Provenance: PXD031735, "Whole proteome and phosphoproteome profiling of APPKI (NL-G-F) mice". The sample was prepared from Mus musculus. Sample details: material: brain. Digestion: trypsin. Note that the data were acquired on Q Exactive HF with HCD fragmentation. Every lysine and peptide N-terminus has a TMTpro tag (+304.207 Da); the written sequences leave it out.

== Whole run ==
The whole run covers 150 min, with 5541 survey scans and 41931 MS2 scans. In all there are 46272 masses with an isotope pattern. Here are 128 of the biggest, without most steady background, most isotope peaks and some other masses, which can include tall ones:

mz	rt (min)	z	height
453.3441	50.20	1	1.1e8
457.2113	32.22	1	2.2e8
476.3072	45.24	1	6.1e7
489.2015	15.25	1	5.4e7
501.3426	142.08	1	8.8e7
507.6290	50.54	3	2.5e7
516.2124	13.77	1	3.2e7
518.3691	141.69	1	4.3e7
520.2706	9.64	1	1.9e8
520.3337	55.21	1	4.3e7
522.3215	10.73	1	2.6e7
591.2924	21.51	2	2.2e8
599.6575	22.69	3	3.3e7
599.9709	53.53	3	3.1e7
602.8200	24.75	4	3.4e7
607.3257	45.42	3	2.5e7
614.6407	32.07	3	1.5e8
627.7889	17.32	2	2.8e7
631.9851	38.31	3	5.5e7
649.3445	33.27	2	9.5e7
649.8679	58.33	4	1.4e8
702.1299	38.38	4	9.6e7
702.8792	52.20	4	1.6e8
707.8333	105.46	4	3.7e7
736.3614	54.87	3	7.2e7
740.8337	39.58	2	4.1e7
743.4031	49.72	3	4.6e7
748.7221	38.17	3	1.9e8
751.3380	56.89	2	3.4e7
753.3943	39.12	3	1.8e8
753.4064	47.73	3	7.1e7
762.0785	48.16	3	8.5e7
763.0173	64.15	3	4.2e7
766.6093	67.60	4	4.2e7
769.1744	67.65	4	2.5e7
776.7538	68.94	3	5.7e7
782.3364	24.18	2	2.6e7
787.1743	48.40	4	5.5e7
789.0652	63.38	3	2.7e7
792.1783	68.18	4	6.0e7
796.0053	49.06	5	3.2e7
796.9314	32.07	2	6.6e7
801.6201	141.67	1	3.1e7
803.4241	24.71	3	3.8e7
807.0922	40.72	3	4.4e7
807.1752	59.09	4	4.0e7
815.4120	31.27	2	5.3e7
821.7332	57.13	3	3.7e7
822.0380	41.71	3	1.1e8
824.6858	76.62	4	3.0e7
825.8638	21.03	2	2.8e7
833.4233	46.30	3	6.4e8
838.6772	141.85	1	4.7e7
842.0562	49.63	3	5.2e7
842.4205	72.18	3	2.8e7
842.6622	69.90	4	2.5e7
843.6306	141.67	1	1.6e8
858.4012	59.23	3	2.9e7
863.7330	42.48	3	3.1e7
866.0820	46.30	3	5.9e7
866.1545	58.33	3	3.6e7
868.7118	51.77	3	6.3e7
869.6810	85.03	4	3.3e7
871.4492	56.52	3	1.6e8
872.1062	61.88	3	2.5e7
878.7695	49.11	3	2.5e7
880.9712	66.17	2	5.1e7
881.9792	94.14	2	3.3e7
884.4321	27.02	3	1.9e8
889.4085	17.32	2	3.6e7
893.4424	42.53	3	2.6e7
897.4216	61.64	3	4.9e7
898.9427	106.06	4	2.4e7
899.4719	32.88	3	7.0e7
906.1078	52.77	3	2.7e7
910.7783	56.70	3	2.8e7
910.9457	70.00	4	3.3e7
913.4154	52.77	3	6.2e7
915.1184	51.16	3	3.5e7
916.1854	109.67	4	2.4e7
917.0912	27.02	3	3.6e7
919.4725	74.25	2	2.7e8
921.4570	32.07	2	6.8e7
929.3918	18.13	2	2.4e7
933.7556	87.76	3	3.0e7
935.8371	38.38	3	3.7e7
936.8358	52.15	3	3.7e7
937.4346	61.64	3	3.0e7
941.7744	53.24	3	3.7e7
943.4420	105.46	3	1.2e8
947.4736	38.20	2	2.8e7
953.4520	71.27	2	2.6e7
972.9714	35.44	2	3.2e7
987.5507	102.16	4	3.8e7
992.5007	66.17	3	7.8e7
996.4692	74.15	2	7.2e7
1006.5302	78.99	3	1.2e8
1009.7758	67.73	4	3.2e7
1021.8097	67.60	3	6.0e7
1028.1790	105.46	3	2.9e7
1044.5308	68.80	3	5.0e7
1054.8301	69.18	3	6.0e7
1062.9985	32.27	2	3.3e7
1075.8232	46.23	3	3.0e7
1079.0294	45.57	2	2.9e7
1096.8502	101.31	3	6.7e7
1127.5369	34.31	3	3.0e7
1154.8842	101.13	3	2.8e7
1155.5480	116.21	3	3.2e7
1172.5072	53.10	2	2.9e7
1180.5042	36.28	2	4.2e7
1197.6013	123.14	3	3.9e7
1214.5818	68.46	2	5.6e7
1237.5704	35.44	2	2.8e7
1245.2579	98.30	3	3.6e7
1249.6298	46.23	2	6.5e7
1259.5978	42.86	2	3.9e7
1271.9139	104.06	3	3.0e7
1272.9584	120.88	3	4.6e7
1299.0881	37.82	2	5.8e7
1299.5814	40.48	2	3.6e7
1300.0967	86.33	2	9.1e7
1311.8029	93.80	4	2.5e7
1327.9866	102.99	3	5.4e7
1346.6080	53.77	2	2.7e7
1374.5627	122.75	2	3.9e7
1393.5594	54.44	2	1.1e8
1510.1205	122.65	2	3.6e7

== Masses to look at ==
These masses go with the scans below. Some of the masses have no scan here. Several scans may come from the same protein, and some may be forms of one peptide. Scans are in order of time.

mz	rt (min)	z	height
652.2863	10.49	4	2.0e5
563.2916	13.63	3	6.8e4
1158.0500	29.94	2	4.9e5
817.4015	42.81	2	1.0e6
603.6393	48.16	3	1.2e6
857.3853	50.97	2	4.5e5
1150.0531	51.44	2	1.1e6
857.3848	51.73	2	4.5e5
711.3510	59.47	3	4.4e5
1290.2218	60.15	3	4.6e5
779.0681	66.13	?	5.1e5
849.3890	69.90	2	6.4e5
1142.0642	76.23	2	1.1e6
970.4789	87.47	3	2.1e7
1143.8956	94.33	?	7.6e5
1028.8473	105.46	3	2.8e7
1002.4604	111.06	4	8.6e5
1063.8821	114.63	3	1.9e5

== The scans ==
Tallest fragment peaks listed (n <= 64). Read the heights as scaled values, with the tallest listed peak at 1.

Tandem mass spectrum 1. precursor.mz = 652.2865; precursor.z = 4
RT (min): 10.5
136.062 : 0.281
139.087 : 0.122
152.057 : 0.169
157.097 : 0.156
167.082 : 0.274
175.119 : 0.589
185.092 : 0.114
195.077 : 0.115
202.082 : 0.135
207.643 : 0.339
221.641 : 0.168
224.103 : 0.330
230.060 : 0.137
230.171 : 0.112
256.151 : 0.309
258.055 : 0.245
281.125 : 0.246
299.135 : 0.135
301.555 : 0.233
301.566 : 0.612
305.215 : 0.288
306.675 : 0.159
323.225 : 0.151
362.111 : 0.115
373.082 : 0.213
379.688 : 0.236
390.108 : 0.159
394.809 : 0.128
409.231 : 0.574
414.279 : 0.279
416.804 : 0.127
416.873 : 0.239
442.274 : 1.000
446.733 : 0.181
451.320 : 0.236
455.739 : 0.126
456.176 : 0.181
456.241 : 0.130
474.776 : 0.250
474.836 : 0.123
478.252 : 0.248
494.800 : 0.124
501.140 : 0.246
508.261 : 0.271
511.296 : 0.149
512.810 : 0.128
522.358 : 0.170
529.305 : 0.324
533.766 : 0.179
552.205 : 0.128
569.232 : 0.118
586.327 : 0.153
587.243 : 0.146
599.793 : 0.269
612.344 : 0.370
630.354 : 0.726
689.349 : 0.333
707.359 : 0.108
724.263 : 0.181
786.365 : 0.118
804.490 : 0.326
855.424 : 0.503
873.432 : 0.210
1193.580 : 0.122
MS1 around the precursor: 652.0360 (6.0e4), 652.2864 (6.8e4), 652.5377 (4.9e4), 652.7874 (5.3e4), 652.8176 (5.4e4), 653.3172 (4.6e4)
Suggested sequence: HSTPS[Phospho]NSSNPSGPPSPNS[Phospho]PHR isolated at M+1 (confidence 25%) / HSTPSNSS[Phospho]NPSGPPSPNS[Phospho]PHR isolated at M+1 (confidence 20%) / HST[Phospho]PSNSSNPSGPPSPNS[Phospho]PHR isolated at M+1 (confidence 10%) / HSTPSNS[Phospho]SNPSGPPSPNS[Phospho]PHR isolated at M+1 (confidence 5%)
Too few site-determining ions to place the modification firmly.
Assigned peaks for the first candidate: y1 at 175.12 | y3 at 409.23 | b1 at 442.27 | b1²⁺ at 221.64 | b2 at 529.31 | b3 at 630.35 | y4-H3PO4 at 478.25 | y6-H3PO4 at 689.35 | y8-H3PO4 at 873.43 | b2-H2O at 511.30 | b2-H2O²⁺ at 256.15 | b3-H2O at 612.34 | b3-H2O²⁺ at 306.68 | b6-H3PO4²⁺ at 455.74 | b9-H3PO4²⁺ at 599.79 | a1 at 414.28 | internal SNP-H2O at 281.13 | internal SNP at 299.14 | intact tag at 305.22 | b6-H3PO4²⁺ 13C at 456.24

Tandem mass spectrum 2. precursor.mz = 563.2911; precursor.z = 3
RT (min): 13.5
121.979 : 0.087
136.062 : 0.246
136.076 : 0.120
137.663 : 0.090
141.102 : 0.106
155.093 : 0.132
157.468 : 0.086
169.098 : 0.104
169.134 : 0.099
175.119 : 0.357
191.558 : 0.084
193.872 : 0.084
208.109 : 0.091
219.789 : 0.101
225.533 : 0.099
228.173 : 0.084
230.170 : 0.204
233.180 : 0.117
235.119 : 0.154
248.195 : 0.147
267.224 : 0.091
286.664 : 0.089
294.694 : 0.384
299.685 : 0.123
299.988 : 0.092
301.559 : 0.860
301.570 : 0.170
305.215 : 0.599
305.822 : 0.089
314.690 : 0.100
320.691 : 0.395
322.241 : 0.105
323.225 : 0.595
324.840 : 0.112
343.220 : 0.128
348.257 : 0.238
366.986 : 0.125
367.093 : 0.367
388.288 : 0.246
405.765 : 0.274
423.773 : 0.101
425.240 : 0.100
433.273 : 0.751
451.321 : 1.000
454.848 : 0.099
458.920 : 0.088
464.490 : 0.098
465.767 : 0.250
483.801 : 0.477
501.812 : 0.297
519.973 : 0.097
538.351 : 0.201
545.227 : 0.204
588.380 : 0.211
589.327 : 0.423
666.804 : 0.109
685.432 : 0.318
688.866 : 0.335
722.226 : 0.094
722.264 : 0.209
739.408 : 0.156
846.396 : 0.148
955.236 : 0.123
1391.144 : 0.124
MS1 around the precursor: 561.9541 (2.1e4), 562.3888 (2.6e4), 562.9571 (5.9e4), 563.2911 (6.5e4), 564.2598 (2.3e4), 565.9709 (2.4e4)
Suggested sequence: QSS[Phospho]PAM[Oxidation]PHK isolated at M+1 (confidence 35%) / QS[Phospho]SPAM[Oxidation]PHK isolated at M+1 (confidence 15%)
Too few site-determining ions to place the modification firmly.
Assigned peaks for the first candidate: y1 at 451.32 | y2 at 588.38 | y2²⁺ at 294.69 | y3 at 685.43 | y3²⁺ at 343.22 | b1 at 433.27 | b3-H3PO4 at 589.33 | intact tag at 305.22

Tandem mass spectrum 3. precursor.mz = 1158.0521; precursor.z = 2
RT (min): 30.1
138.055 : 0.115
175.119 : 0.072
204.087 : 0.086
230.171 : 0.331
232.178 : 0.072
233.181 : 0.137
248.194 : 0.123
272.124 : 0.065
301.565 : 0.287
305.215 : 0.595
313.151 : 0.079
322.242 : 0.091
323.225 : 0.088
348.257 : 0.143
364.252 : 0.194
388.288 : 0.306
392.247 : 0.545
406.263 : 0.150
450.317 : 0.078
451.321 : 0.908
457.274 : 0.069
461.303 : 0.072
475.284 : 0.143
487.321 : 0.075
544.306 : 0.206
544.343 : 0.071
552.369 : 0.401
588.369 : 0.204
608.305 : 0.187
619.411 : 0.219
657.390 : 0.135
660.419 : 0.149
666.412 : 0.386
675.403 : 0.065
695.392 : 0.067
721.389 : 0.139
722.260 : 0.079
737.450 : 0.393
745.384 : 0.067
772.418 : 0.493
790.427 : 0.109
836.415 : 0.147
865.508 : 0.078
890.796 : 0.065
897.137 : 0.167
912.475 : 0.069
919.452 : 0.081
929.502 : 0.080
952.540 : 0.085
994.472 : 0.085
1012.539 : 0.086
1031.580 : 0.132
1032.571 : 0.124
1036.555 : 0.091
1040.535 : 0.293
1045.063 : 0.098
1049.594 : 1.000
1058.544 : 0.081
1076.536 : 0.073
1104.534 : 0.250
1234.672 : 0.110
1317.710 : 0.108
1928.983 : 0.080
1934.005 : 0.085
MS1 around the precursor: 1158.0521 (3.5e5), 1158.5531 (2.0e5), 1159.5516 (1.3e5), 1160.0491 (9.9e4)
Suggested sequence: SM[Oxidation]S[Phospho]LDM[Oxidation]GQPSQANTK (confidence 98%)
Assigned peaks: y1 at 451.32 | y2 at 552.37 | y3 at 666.41 | y4 at 737.45 | y5 at 865.51 | y6 at 952.54 | y7 at 1049.59 | y9 at 1234.67 | b1 at 392.25 | y7-H2O at 1031.58 | y7-NH3 at 1032.57 | y10-CH4SO at 1317.71 | b2-CH4SO at 475.28 | b3-H3PO4 at 608.31 | b4-H3PO4 at 721.39 | b5-H3PO4 at 836.42 | a1 at 364.25 | internal QPS at 313.15 | intact tag at 305.22

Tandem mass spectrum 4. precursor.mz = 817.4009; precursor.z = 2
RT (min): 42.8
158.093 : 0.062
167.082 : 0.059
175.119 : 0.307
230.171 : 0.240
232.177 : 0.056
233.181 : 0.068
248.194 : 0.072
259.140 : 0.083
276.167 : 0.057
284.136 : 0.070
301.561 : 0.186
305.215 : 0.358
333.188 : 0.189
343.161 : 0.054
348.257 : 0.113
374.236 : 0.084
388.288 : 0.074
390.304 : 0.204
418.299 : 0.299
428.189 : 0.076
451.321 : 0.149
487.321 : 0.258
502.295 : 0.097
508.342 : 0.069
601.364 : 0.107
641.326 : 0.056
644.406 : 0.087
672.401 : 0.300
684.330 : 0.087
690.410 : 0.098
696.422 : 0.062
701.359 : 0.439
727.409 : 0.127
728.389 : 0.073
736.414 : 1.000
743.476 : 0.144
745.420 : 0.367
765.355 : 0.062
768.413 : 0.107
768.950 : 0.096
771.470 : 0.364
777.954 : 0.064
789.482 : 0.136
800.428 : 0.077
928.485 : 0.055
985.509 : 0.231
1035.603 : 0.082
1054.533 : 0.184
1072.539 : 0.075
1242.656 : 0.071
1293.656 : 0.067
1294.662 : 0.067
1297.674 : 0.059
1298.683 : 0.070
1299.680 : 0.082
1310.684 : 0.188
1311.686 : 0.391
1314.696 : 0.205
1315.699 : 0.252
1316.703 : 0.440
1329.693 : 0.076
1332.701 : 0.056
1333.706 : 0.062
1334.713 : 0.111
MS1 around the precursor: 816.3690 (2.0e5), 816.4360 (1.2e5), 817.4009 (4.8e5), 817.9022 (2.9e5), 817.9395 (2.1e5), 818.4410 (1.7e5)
Suggested sequence: LS[Phospho]GGAVPSASM[Oxidation]TR (confidence 99%)
Assigned peaks: y1 at 175.12 | y2 at 276.17 | y7 at 765.36 | b1 at 418.30 | y1-NH3 at 158.09 | y2-NH3 at 259.14 | y7-CH4SO at 701.36 | y8-CH4SO at 800.43 | y10-CH4SO at 928.49 | y11-CH4SO at 985.51 | b2-H3PO4 at 487.32 | b4-H3PO4 at 601.36 | b5-H3PO4 at 672.40 | b6-H3PO4 at 771.47 | a1 at 390.30 | parent-H3PO4²⁺ at 768.41 | internal PSAS at 343.16 | intact tag at 305.22

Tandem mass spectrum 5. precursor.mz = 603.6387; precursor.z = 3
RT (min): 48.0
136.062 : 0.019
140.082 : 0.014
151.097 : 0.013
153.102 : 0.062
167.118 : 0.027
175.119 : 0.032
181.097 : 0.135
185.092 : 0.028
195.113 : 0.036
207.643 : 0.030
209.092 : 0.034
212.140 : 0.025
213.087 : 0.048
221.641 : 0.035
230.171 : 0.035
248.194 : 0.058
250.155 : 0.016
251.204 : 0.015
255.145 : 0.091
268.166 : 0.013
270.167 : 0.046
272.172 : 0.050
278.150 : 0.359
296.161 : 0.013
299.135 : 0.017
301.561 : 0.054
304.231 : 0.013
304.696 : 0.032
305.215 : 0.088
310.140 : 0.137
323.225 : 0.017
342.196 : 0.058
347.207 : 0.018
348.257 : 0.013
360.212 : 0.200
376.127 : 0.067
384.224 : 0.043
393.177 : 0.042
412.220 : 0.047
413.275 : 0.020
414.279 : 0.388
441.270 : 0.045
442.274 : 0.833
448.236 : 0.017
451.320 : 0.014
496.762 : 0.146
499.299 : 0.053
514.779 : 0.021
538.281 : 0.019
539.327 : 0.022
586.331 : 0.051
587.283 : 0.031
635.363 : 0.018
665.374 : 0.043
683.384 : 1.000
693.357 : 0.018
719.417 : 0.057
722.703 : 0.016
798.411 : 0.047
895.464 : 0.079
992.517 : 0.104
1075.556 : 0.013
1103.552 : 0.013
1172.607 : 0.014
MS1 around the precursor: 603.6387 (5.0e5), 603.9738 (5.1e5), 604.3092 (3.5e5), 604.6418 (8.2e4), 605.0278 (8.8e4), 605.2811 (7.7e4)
Suggested sequence: HPPT[Phospho]PPDPSGGLPR (confidence 99%)
Assigned peaks: y1 at 175.12 | y2 at 272.17 | y5 at 499.30 | y5²⁺ at 250.16 | y6 at 586.33 | y7 at 683.38 | y7²⁺ at 342.20 | y8 at 798.41 | y9 at 895.46 | y9²⁺ at 448.24 | y10 at 992.52 | y10²⁺ at 496.76 | b1 at 442.27 | b1²⁺ at 221.64 | b2 at 539.33 | b2²⁺ at 270.17 | y2-NH3 at 255.15 | y7-H2O at 665.37 | y11-H3PO4 at 1075.56 | y11-H3PO4²⁺ at 538.28 | y12-H3PO4 at 1172.61 | b4-H3PO4 at 719.42 | b4-H3PO4²⁺ at 360.21 | b7-H3PO4²⁺ at 514.78 | a1 at 414.28 | internal PP-CO at 167.12 | internal PS at 185.09 | internal PP at 195.11 | internal PD at 213.09 | internal GLP at 268.17 | internal PSGG at 299.14 | internal PPD at 310.14 | internal PPT[Phospho] at 376.13 | internal PSGGL at 412.22 | intact tag at 305.22

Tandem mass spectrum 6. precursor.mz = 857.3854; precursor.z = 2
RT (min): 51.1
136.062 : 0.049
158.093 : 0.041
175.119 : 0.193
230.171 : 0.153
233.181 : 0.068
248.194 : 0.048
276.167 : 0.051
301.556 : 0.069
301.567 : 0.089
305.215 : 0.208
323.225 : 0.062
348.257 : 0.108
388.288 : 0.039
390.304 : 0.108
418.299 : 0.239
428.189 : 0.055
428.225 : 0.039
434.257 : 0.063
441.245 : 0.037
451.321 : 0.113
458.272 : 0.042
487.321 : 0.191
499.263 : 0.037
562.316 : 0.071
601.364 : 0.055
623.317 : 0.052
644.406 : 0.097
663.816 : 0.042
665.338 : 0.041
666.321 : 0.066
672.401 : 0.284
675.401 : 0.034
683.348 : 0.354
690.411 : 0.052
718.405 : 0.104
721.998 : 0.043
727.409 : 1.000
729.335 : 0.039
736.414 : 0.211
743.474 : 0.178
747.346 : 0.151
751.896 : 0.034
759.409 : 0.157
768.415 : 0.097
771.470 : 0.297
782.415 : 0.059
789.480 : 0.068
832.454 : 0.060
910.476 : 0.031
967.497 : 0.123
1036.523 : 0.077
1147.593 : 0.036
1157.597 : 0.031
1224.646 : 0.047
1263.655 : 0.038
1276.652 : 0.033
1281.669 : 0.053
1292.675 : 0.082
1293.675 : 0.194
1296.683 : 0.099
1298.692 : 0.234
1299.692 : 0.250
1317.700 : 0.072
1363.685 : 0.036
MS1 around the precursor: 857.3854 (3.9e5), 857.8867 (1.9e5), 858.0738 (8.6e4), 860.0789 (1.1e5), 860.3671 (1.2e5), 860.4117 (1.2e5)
Relative to scan 4, the neutral mass is about 79.97 Da heavier. Shared peaks include that scan's b1, y1 and y2.
Suggested sequence: LS[Phospho]GGAVPS[Phospho]ASM[Oxidation]TR (confidence 60%) / LS[Phospho]GGAVPSAS[Phospho]M[Oxidation]TR (confidence 35%)
Too few site-determining ions to place the modification firmly.
Assigned peaks for the first candidate: y1 at 175.12 | y2 at 276.17 | b1 at 418.30 | y1-NH3 at 158.09 | y7-H3PO4 at 747.35 | b2-H3PO4 at 487.32 | b4-H3PO4 at 601.36 | b5-H3PO4 at 672.40 | b6-H3PO4 at 771.47 | a1 at 390.30 | intact tag at 305.22

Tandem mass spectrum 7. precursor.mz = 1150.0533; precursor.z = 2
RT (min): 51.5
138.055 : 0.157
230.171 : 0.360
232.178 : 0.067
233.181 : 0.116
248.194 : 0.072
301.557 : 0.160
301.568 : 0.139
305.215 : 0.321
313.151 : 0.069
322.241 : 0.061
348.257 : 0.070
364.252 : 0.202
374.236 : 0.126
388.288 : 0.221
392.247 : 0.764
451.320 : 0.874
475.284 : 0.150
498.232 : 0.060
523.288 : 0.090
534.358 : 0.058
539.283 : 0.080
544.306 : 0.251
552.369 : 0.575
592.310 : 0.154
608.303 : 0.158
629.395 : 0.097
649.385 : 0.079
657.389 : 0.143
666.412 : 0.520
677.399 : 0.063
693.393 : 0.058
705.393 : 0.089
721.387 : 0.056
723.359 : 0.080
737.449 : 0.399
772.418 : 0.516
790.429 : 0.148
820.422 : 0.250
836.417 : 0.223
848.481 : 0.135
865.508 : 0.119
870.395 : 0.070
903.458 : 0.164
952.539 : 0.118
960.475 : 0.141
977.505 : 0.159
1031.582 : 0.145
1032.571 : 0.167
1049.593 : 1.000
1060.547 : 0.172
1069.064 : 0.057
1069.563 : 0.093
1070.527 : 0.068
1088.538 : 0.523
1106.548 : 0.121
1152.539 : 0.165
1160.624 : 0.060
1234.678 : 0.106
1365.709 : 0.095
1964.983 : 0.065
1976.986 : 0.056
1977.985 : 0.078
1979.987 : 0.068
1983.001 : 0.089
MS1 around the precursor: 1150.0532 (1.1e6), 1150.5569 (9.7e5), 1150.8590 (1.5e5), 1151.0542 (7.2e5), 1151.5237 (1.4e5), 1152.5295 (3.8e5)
Compared with scan 3, this peptide measures about 16.00 Da lighter. Recurring here: that scan's y1, y2, y3, y4, y5, y6, y7 and y9.
Suggested sequence: SM[Oxidation]S[Phospho]LDMGQPSQANTK (confidence 65%) / SMS[Phospho]LDM[Oxidation]GQPSQANTK (confidence 30%)
Too few site-determining ions to place the modification firmly.
Assigned peaks for the first candidate: y1 at 451.32 | y2 at 552.37 | y3 at 666.41 | y4 at 737.45 | y5 at 865.51 | y6 at 952.54 | y7 at 1049.59 | y9 at 1234.68 | y10 at 1365.71 | b1 at 392.25 | b2 at 539.28 | y2-H2O at 534.36 | y3-NH3 at 649.39 | y5-NH3 at 848.48 | y7-H2O at 1031.58 | y7-NH3 at 1032.57 | y8-NH3 at 1160.62 | b2-CH4SO at 475.28 | b3-H3PO4 at 608.30 | b4-H3PO4 at 721.39 | b5-H3PO4 at 836.42 | b5-CH4SO at 870.40 | b8-H3PO4 at 1152.54 | a1 at 364.25 | internal QPS at 313.15 | internal PSQAN at 498.23 | intact tag at 305.22

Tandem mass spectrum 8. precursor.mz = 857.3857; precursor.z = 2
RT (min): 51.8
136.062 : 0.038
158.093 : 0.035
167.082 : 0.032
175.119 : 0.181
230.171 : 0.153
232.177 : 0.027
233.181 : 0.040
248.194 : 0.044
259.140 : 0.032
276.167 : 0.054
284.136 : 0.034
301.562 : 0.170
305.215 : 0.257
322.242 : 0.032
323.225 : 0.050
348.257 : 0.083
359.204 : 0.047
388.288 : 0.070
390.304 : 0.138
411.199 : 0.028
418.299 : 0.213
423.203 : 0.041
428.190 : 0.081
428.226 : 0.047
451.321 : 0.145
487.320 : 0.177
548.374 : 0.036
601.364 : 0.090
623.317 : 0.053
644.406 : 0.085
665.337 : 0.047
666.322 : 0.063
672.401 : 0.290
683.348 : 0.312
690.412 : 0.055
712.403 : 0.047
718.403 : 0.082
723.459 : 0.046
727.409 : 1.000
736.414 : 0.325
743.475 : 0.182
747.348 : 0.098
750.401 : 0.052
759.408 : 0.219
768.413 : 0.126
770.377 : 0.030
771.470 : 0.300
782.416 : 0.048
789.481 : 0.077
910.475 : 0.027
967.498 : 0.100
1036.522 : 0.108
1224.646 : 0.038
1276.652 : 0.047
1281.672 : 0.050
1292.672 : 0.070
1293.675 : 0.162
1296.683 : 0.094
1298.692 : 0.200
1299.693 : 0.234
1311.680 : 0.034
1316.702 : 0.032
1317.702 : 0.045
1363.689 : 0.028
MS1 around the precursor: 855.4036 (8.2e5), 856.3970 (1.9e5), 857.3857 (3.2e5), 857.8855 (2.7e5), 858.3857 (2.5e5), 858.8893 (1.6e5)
Relative to scan 4, this peptide measures about 79.97 Da heavier. Recurring here: that scan's b1, y1 and y2.
Suggested sequence: LS[Phospho]GGAVPS[Phospho]ASM[Oxidation]TR (confidence 55%) / LS[Phospho]GGAVPSAS[Phospho]M[Oxidation]TR (confidence 45%)
Too few site-determining ions to place the modification firmly.
Assigned peaks for the first candidate: y1 at 175.12 | y2 at 276.17 | y3 at 423.20 | b1 at 418.30 | b5 at 770.38 | y1-NH3 at 158.09 | y2-NH3 at 259.14 | y3-CH4SO at 359.20 | y7-H3PO4 at 747.35 | b2-H3PO4 at 487.32 | b4-H3PO4 at 601.36 | b5-H3PO4 at 672.40 | b6-H3PO4 at 771.47 | a1 at 390.30 | intact tag at 305.22

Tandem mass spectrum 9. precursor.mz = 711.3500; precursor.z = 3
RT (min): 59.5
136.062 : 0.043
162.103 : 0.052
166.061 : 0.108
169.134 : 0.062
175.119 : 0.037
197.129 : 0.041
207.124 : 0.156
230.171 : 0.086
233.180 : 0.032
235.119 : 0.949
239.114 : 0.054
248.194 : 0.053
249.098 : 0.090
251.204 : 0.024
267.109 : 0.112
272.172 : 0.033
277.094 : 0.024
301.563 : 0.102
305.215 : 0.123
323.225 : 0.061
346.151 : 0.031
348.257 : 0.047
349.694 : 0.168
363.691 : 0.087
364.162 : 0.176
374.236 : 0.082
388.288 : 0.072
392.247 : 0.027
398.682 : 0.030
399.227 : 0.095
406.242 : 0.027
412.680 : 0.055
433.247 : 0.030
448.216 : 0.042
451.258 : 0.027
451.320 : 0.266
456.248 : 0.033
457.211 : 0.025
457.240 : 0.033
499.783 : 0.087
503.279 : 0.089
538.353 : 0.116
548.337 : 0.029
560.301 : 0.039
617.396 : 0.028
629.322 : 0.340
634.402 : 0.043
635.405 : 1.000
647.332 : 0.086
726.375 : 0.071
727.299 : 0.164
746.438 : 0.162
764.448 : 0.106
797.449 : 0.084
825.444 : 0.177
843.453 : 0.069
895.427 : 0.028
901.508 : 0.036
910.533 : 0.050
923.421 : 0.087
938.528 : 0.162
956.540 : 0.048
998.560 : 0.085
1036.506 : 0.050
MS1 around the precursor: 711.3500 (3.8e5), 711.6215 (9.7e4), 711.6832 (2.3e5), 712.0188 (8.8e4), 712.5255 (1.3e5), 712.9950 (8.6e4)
Suggested sequence: S[Phospho]EGS[Phospho]PVLPHEPSK (confidence 99%)
Assigned peaks: y1 at 451.32 | y2 at 538.35 | y3 at 635.41 | y4 at 764.45 | y5 at 901.51 | y5²⁺ at 451.26 | y6 at 998.56 | y6²⁺ at 499.78 | y3-H2O at 617.40 | y4-H2O at 746.44 | b2-H3PO4 at 503.28 | b3-H3PO4 at 560.30 | b4-H3PO4 at 727.30 | b6-H3PO4 at 923.42 | b7-H3PO4 at 1036.51 | internal PHE-H2O at 346.15 | internal PHE at 364.16 | intact tag at 305.22

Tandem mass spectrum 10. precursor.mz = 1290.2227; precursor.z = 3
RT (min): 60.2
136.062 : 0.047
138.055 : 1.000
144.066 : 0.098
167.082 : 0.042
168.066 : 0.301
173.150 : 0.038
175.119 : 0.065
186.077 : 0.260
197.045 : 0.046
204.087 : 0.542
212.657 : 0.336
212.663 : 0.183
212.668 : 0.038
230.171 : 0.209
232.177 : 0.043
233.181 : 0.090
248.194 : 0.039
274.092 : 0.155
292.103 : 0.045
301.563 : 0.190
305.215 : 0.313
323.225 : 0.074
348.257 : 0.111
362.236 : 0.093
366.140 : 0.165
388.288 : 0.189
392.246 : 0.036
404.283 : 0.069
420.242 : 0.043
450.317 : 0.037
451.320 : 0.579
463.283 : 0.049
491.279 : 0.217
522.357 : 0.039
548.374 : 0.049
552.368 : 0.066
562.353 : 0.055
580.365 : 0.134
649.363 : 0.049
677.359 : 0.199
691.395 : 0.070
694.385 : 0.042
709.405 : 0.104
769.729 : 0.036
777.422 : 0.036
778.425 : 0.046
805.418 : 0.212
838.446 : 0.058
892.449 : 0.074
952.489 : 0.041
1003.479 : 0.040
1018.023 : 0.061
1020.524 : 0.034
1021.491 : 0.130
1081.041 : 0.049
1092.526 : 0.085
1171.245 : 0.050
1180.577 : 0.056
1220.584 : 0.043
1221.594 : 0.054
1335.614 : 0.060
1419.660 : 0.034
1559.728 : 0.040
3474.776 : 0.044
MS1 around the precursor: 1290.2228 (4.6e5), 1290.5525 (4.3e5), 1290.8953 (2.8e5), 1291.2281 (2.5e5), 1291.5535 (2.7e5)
Suggested sequence: GEWQSEAQDTM[Oxidation]KTGS[Phospho]S[Phospho]T[Phospho]NNNEEEK (confidence 15%) / GEWQSEAQDTM[Oxidation]KT[Phospho]GS[Phospho]S[Phospho]TNNNEEEK (confidence 10%) / GEWQSEAQDT[Phospho]M[Oxidation]KTGS[Phospho]S[Phospho]TNNNEEEK (confidence 10%) / GEWQSEAQDTM[Oxidation]KT[Phospho]GS[Phospho]ST[Phospho]NNNEEEK (confidence 10%)
Too few site-determining ions to place the modification firmly.
Assigned peaks for the first candidate: y1 at 451.32 | y2 at 580.37 | y3 at 709.41 | y4 at 838.45 | y5 at 952.49 | y7 at 1180.58 | b1 at 362.24 | b2 at 491.28 | b3 at 677.36 | b4 at 805.42 | b5 at 892.45 | b6 at 1021.49 | b7 at 1092.53 | b8 at 1220.58 | b9 at 1335.61 | y2-H2O at 562.35 | y3-H2O at 691.40 | b6-H2O at 1003.48 | a2 at 463.28 | a3 at 649.36 | a4 at 777.42 | intact tag at 305.22 | b8 13C at 1221.59

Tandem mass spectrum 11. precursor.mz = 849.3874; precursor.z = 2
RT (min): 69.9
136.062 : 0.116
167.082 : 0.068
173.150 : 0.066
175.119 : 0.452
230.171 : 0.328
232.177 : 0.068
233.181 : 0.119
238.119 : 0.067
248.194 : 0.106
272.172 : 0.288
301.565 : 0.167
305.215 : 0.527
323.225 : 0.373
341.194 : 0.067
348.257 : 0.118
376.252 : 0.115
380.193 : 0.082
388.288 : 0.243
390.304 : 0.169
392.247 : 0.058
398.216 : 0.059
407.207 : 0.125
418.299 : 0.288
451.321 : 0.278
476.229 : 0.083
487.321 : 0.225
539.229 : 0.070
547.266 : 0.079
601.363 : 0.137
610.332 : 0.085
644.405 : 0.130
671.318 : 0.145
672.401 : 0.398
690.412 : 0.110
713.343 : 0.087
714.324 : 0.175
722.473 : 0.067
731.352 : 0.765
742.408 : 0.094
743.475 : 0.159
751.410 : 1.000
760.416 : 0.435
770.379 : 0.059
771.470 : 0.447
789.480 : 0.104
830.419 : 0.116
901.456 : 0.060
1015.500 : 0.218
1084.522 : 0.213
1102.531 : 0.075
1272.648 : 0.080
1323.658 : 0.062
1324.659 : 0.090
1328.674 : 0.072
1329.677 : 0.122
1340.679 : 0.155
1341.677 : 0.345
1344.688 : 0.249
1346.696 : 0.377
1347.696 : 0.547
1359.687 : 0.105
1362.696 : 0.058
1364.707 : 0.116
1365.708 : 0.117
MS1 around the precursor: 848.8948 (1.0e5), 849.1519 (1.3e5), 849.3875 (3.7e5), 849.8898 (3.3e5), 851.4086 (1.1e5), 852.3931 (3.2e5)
Suggested sequence: LS[Phospho]GGAVPSAS[Phospho]MTR (confidence 90%)
Assigned peaks: y1 at 175.12 | y3 at 407.21 | b1 at 418.30 | b5 at 770.38 | y4-H3PO4 at 476.23 | y5-H3PO4 at 547.27 | y7-H3PO4 at 731.35 | y8-H3PO4 at 830.42 | y9-H3PO4 at 901.46 | y11-H3PO4 at 1015.50 | b2-H3PO4 at 487.32 | b4-H3PO4 at 601.36 | b5-H3PO4 at 672.40 | b6-H3PO4 at 771.47 | a1 at 390.30 | intact tag at 305.22

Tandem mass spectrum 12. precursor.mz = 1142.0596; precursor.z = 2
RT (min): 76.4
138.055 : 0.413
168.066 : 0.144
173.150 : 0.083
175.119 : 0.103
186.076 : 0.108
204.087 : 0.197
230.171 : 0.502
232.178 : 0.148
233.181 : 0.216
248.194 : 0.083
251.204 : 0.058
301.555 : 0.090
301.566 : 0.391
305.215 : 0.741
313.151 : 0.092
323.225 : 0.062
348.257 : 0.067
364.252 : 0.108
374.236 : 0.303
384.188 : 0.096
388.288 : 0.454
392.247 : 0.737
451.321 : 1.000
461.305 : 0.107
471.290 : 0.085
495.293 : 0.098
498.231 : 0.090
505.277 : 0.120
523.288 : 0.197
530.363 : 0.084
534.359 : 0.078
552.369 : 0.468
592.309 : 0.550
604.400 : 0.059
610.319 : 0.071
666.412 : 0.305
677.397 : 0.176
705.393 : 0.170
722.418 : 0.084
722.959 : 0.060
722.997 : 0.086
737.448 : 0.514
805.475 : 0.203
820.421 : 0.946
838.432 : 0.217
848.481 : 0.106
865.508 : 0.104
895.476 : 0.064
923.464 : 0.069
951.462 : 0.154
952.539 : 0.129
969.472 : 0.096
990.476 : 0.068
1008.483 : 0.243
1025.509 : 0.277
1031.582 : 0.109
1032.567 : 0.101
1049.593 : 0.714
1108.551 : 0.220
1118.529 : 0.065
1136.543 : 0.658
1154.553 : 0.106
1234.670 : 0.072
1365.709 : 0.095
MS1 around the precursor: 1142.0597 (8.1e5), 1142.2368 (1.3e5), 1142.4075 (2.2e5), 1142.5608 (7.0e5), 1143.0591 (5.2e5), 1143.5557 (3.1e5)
Against scan 3, this peptide measures about 31.99 Da lighter. Recurring here: scan 3's y1, y2, y3, y4, y5, y6, y7 and y9.
Suggested sequence: SMS[Phospho]LDMGQPSQANTK (confidence 99%)
Assigned peaks: y1 at 451.32 | y2 at 552.37 | y3 at 666.41 | y4 at 737.45 | y5 at 865.51 | y6 at 952.54 | y7 at 1049.59 | y9 at 1234.67 | y10 at 1365.71 | b1 at 392.25 | b2 at 523.29 | y2-H2O at 534.36 | y5-NH3 at 848.48 | y7-H2O at 1031.58 | y7-NH3 at 1032.57 | b2-H2O at 505.28 | b3-H3PO4 at 592.31 | b4-H3PO4 at 705.39 | b5-H3PO4 at 820.42 | b6-H3PO4 at 951.46 | b7-H3PO4 at 1008.48 | b8-H3PO4 at 1136.54 | a1 at 364.25 | a2 at 495.29 | internal QPS at 313.15 | internal PSQA at 384.19 | internal PSQAN at 498.23 | intact tag at 305.22

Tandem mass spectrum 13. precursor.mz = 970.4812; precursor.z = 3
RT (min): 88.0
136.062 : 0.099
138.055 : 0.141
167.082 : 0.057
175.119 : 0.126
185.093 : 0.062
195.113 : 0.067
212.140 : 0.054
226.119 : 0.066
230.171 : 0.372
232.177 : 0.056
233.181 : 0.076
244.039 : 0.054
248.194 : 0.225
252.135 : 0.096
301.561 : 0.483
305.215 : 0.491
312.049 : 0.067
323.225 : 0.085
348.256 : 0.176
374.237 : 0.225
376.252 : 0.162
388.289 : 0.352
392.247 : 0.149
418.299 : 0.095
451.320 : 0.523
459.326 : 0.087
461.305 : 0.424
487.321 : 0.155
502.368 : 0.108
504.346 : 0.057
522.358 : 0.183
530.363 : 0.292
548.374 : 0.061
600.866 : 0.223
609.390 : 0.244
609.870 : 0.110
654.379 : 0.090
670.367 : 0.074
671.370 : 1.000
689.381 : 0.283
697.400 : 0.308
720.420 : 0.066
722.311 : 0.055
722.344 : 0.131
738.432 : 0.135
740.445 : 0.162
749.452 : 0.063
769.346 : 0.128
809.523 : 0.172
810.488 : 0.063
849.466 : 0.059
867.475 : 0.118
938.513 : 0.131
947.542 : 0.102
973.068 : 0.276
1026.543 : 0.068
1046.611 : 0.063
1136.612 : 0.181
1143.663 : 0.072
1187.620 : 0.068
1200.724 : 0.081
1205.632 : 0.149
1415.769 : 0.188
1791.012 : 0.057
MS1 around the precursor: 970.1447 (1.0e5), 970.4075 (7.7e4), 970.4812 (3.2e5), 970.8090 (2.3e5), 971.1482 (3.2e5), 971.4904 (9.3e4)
Suggested sequence: SVYGVTDETQSQS[Phospho]PVHIPSQPIR (confidence 55%) / SVYGVTDET[Phospho]QSQSPVHIPSQPIR (confidence 15%) / SVYGVTDETQS[Phospho]QSPVHIPSQPIR (confidence 10%) / SVYGVT[Phospho]DETQSQSPVHIPSQPIR (confidence 5%)
Too few site-determining ions to place the modification firmly.
Assigned peaks for the first candidate: y1 at 175.12 | y6 at 697.40 | y7 at 810.49 | y8 at 947.54 | y9 at 1046.61 | y10 at 1143.66 | b1 at 392.25 | b3 at 654.38 | b7 at 1026.54 | intact tag at 305.22

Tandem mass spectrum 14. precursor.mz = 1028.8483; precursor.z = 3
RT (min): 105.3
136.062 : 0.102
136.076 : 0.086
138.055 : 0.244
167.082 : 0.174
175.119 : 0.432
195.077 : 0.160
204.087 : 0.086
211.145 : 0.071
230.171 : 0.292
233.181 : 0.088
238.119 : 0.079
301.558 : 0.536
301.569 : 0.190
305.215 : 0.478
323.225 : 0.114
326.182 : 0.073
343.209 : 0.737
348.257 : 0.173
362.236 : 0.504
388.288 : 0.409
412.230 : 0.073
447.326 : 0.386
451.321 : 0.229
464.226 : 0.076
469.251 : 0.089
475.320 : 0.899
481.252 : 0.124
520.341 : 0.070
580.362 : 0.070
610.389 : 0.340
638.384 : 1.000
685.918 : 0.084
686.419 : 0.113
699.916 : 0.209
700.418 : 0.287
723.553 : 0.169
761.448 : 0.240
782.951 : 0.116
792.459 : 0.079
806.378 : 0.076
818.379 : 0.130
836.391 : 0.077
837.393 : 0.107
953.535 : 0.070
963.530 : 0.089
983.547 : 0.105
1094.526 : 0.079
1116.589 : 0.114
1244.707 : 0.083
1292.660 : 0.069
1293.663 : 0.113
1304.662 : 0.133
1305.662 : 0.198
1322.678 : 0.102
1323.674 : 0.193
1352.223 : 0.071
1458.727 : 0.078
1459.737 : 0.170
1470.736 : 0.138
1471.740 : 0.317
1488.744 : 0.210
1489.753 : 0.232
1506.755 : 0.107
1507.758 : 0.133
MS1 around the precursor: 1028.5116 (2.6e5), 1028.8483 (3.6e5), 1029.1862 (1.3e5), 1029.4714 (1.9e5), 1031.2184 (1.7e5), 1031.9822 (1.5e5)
Suggested sequence: GLYPGSSKPS[Phospho]PIYISSYSS[Phospho]PAR isolated at M+2 (confidence 50%) / GLYPGS[Phospho]SKPSPIYISSYSS[Phospho]PAR isolated at M+2 (confidence 10%) / GLYPGSSKPS[Phospho]PIYIS[Phospho]SYSSPAR isolated at M+2 (confidence 10%) / GLYPGSS[Phospho]KPSPIYISSYSS[Phospho]PAR isolated at M+2 (confidence 5%)
Too few site-determining ions to place the modification firmly.
Assigned peaks for the first candidate: y1 at 175.12 | y3 at 343.21 | b1 at 362.24 | b2 at 475.32 | b3 at 638.38 | b5 at 792.46 | b8²⁺ at 699.92 | y3-NH3 at 326.18 | y4-H3PO4 at 412.23 | y8-H3PO4 at 836.39 | y12-H3PO4 at 1322.68 | b10-H3PO4²⁺ at 782.95 | a2 at 447.33 | a3 at 610.39 | internal PGSSK at 761.45 | immonium Y at 136.08 | intact tag at 305.22 | b8²⁺ 13C at 700.42 | y8-H3PO4 13C at 837.39 | y12-H3PO4 13C at 1323.67

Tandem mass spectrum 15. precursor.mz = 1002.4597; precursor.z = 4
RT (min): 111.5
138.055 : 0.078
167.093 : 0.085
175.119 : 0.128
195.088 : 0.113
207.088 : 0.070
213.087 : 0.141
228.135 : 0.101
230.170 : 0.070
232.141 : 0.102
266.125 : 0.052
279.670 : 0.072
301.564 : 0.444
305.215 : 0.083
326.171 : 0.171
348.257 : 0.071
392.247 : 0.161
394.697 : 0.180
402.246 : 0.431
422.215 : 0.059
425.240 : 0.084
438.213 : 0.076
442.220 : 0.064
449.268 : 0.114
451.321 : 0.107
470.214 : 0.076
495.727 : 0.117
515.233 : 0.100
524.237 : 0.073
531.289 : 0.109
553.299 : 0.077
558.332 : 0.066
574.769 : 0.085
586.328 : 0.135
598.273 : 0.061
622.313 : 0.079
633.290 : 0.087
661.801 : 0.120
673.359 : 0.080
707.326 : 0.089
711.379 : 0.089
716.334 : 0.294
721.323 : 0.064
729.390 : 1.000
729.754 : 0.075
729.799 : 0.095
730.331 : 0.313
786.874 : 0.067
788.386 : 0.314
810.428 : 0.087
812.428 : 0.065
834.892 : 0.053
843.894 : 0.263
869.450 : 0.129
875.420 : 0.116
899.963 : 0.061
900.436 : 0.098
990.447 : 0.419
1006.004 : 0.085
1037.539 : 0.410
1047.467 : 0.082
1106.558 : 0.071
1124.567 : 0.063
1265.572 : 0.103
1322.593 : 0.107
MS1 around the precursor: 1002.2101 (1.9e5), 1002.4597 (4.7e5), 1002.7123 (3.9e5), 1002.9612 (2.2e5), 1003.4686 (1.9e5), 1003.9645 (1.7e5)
Suggested sequence: SGHSDSN[Deamidated]GFAGHINLPDLVQQS[Phospho]HSPAGT[Phospho]PTEGLGR isolated at M+1 (confidence 90%)
Assigned peaks: y1 at 175.12 | y2 at 232.14 | y4 at 402.25 | y5 at 531.29 | y7 at 729.39 | b1 at 392.25 | b2 at 449.27 | b3 at 586.33 | b4 at 673.36 | b5 at 788.39 | b5²⁺ at 394.70 | b6 at 875.42 | b6²⁺ at 438.21 | b7 at 990.45 | b7²⁺ at 495.73 | b8 at 1047.47 | b8²⁺ at 524.24 | b10 at 1265.57 | b10²⁺ at 633.29 | b11 at 1322.59 | b11²⁺ at 661.80 | b12²⁺ at 730.33 | b13²⁺ at 786.87 | b14²⁺ at 843.89 | b15²⁺ at 900.44 | y7-H2O at 711.38 | y8-H3PO4 at 812.43 | y9-H3PO4 at 869.45 | y11-H3PO4 at 1037.54 | y12-H3PO4 at 1124.57 | b8-H2O²⁺ at 515.23 | b12-H2O²⁺ at 721.32 | b14-H2O²⁺ at 834.89 | a3 at 558.33 | internal GH-CO at 167.09 | internal GH at 195.09 | internal PD at 213.09 | internal IN at 228.14 | internal AGH at 266.13 | internal LPD at 326.17 | internal GHIN at 422.22 | internal PDLV at 425.24 | internal PDLVQ at 553.30 | intact tag at 305.22

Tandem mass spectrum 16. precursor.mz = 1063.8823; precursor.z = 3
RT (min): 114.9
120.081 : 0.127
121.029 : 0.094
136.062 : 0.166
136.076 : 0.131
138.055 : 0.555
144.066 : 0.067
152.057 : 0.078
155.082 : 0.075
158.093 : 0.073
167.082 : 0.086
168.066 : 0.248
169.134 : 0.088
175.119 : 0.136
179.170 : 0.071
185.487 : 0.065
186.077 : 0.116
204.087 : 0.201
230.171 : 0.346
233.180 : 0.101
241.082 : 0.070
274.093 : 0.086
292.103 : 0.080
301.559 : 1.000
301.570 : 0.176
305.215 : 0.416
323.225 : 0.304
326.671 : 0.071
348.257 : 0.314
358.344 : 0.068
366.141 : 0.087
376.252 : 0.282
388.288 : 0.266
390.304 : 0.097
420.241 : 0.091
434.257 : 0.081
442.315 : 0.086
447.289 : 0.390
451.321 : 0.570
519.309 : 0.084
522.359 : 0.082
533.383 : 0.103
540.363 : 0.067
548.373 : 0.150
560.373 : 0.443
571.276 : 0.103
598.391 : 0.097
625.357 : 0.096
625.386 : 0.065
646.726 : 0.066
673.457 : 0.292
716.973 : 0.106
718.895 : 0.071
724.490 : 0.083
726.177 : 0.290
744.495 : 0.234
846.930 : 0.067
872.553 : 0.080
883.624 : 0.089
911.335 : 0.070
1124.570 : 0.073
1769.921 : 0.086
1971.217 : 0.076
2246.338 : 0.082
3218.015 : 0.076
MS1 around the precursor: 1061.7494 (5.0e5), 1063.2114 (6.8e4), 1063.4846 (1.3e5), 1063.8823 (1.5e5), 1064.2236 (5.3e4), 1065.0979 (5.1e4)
Suggested sequence: AALLAQY[Phospho]ADVTDEEDEADKK isolated at M+2 (confidence 50%) / AALLAQYADVT[Phospho]DEEDEADKK isolated at M+2 (confidence 40%)
Too few site-determining ions to place the modification firmly.
Assigned peaks for the first candidate: y1 at 451.32 | y2 at 883.62 | y2²⁺ at 442.32 | b1 at 376.25 | b2 at 447.29 | b3 at 560.37 | b4 at 673.46 | b5 at 744.50 | b6 at 872.55 | y10-H2O at 1769.92 | a1 at 348.26 | immonium Y at 136.08 | intact tag at 305.22

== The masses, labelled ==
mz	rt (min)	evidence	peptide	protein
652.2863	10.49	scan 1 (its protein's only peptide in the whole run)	HSTPS[Phospho]NSSNPSGPPSPNS[Phospho]PHR isolated at M+1 (only a guess)	Cdc42bpb, if the peptide is right (rests on one peptide)
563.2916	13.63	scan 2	QSS[Phospho]PAM[Oxidation]PHK isolated at M+1 (only a guess)	Tnik, if the peptide is right
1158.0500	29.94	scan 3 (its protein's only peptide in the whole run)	SM[Oxidation]S[Phospho]LDM[Oxidation]GQPSQANTK	Nf1 (rests on one peptide)
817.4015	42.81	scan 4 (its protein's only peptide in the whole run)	LS[Phospho]GGAVPSASM[Oxidation]TR	Ndrg4 (rests on one peptide)
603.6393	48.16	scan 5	HPPT[Phospho]PPDPSGGLPR	Gabbr1
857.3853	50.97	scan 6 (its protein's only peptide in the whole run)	LS[Phospho]GGAVPS[Phospho]ASM[Oxidation]TR (site uncertain)	Ndrg4 (rests on one peptide)
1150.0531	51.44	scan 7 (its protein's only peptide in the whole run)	SM[Oxidation]S[Phospho]LDMGQPSQANTK (site uncertain)	Nf1 (rests on one peptide)
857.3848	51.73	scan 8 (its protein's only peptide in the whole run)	LS[Phospho]GGAVPS[Phospho]ASM[Oxidation]TR (site uncertain)	Ndrg4 (rests on one peptide)
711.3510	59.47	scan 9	S[Phospho]EGS[Phospho]PVLPHEPSK	Tnik
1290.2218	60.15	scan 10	GEWQSEAQDTM[Oxidation]KTGS[Phospho]S[Phospho]T[Phospho]NNNEEEK (only a guess)	Gabbr1, if the peptide is right
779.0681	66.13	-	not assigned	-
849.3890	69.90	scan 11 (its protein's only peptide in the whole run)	LS[Phospho]GGAVPSAS[Phospho]MTR	Ndrg4 (rests on one peptide)
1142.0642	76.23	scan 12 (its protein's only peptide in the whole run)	SMS[Phospho]LDMGQPSQANTK	Nf1 (rests on one peptide)
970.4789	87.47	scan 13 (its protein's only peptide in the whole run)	SVYGVTDETQSQS[Phospho]PVHIPSQPIR (site uncertain)	Rgs6 (rests on one peptide)
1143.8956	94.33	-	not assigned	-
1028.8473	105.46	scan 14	GLYPGSSKPS[Phospho]PIYISSYSS[Phospho]PAR isolated at M+2 (only a guess)	Pkp4, if the peptide is right
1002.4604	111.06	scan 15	SGHSDSN[Deamidated]GFAGHINLPDLVQQS[Phospho]HSPAGT[Phospho]PTEGLGR isolated at M+1	Tnik
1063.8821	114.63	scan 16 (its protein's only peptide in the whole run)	AALLAQY[Phospho]ADVTDEEDEADKK isolated at M+2 (site uncertain)	Ccdc43 (rests on one peptide)

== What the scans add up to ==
- Scans 9 and 15: 2 peptides of Traf2 and NCK-interacting protein kinase (Tnik, P83510). These scans cover residues 737-749 and 878-912 of its 1323 residues. Scan 2 may belong here too.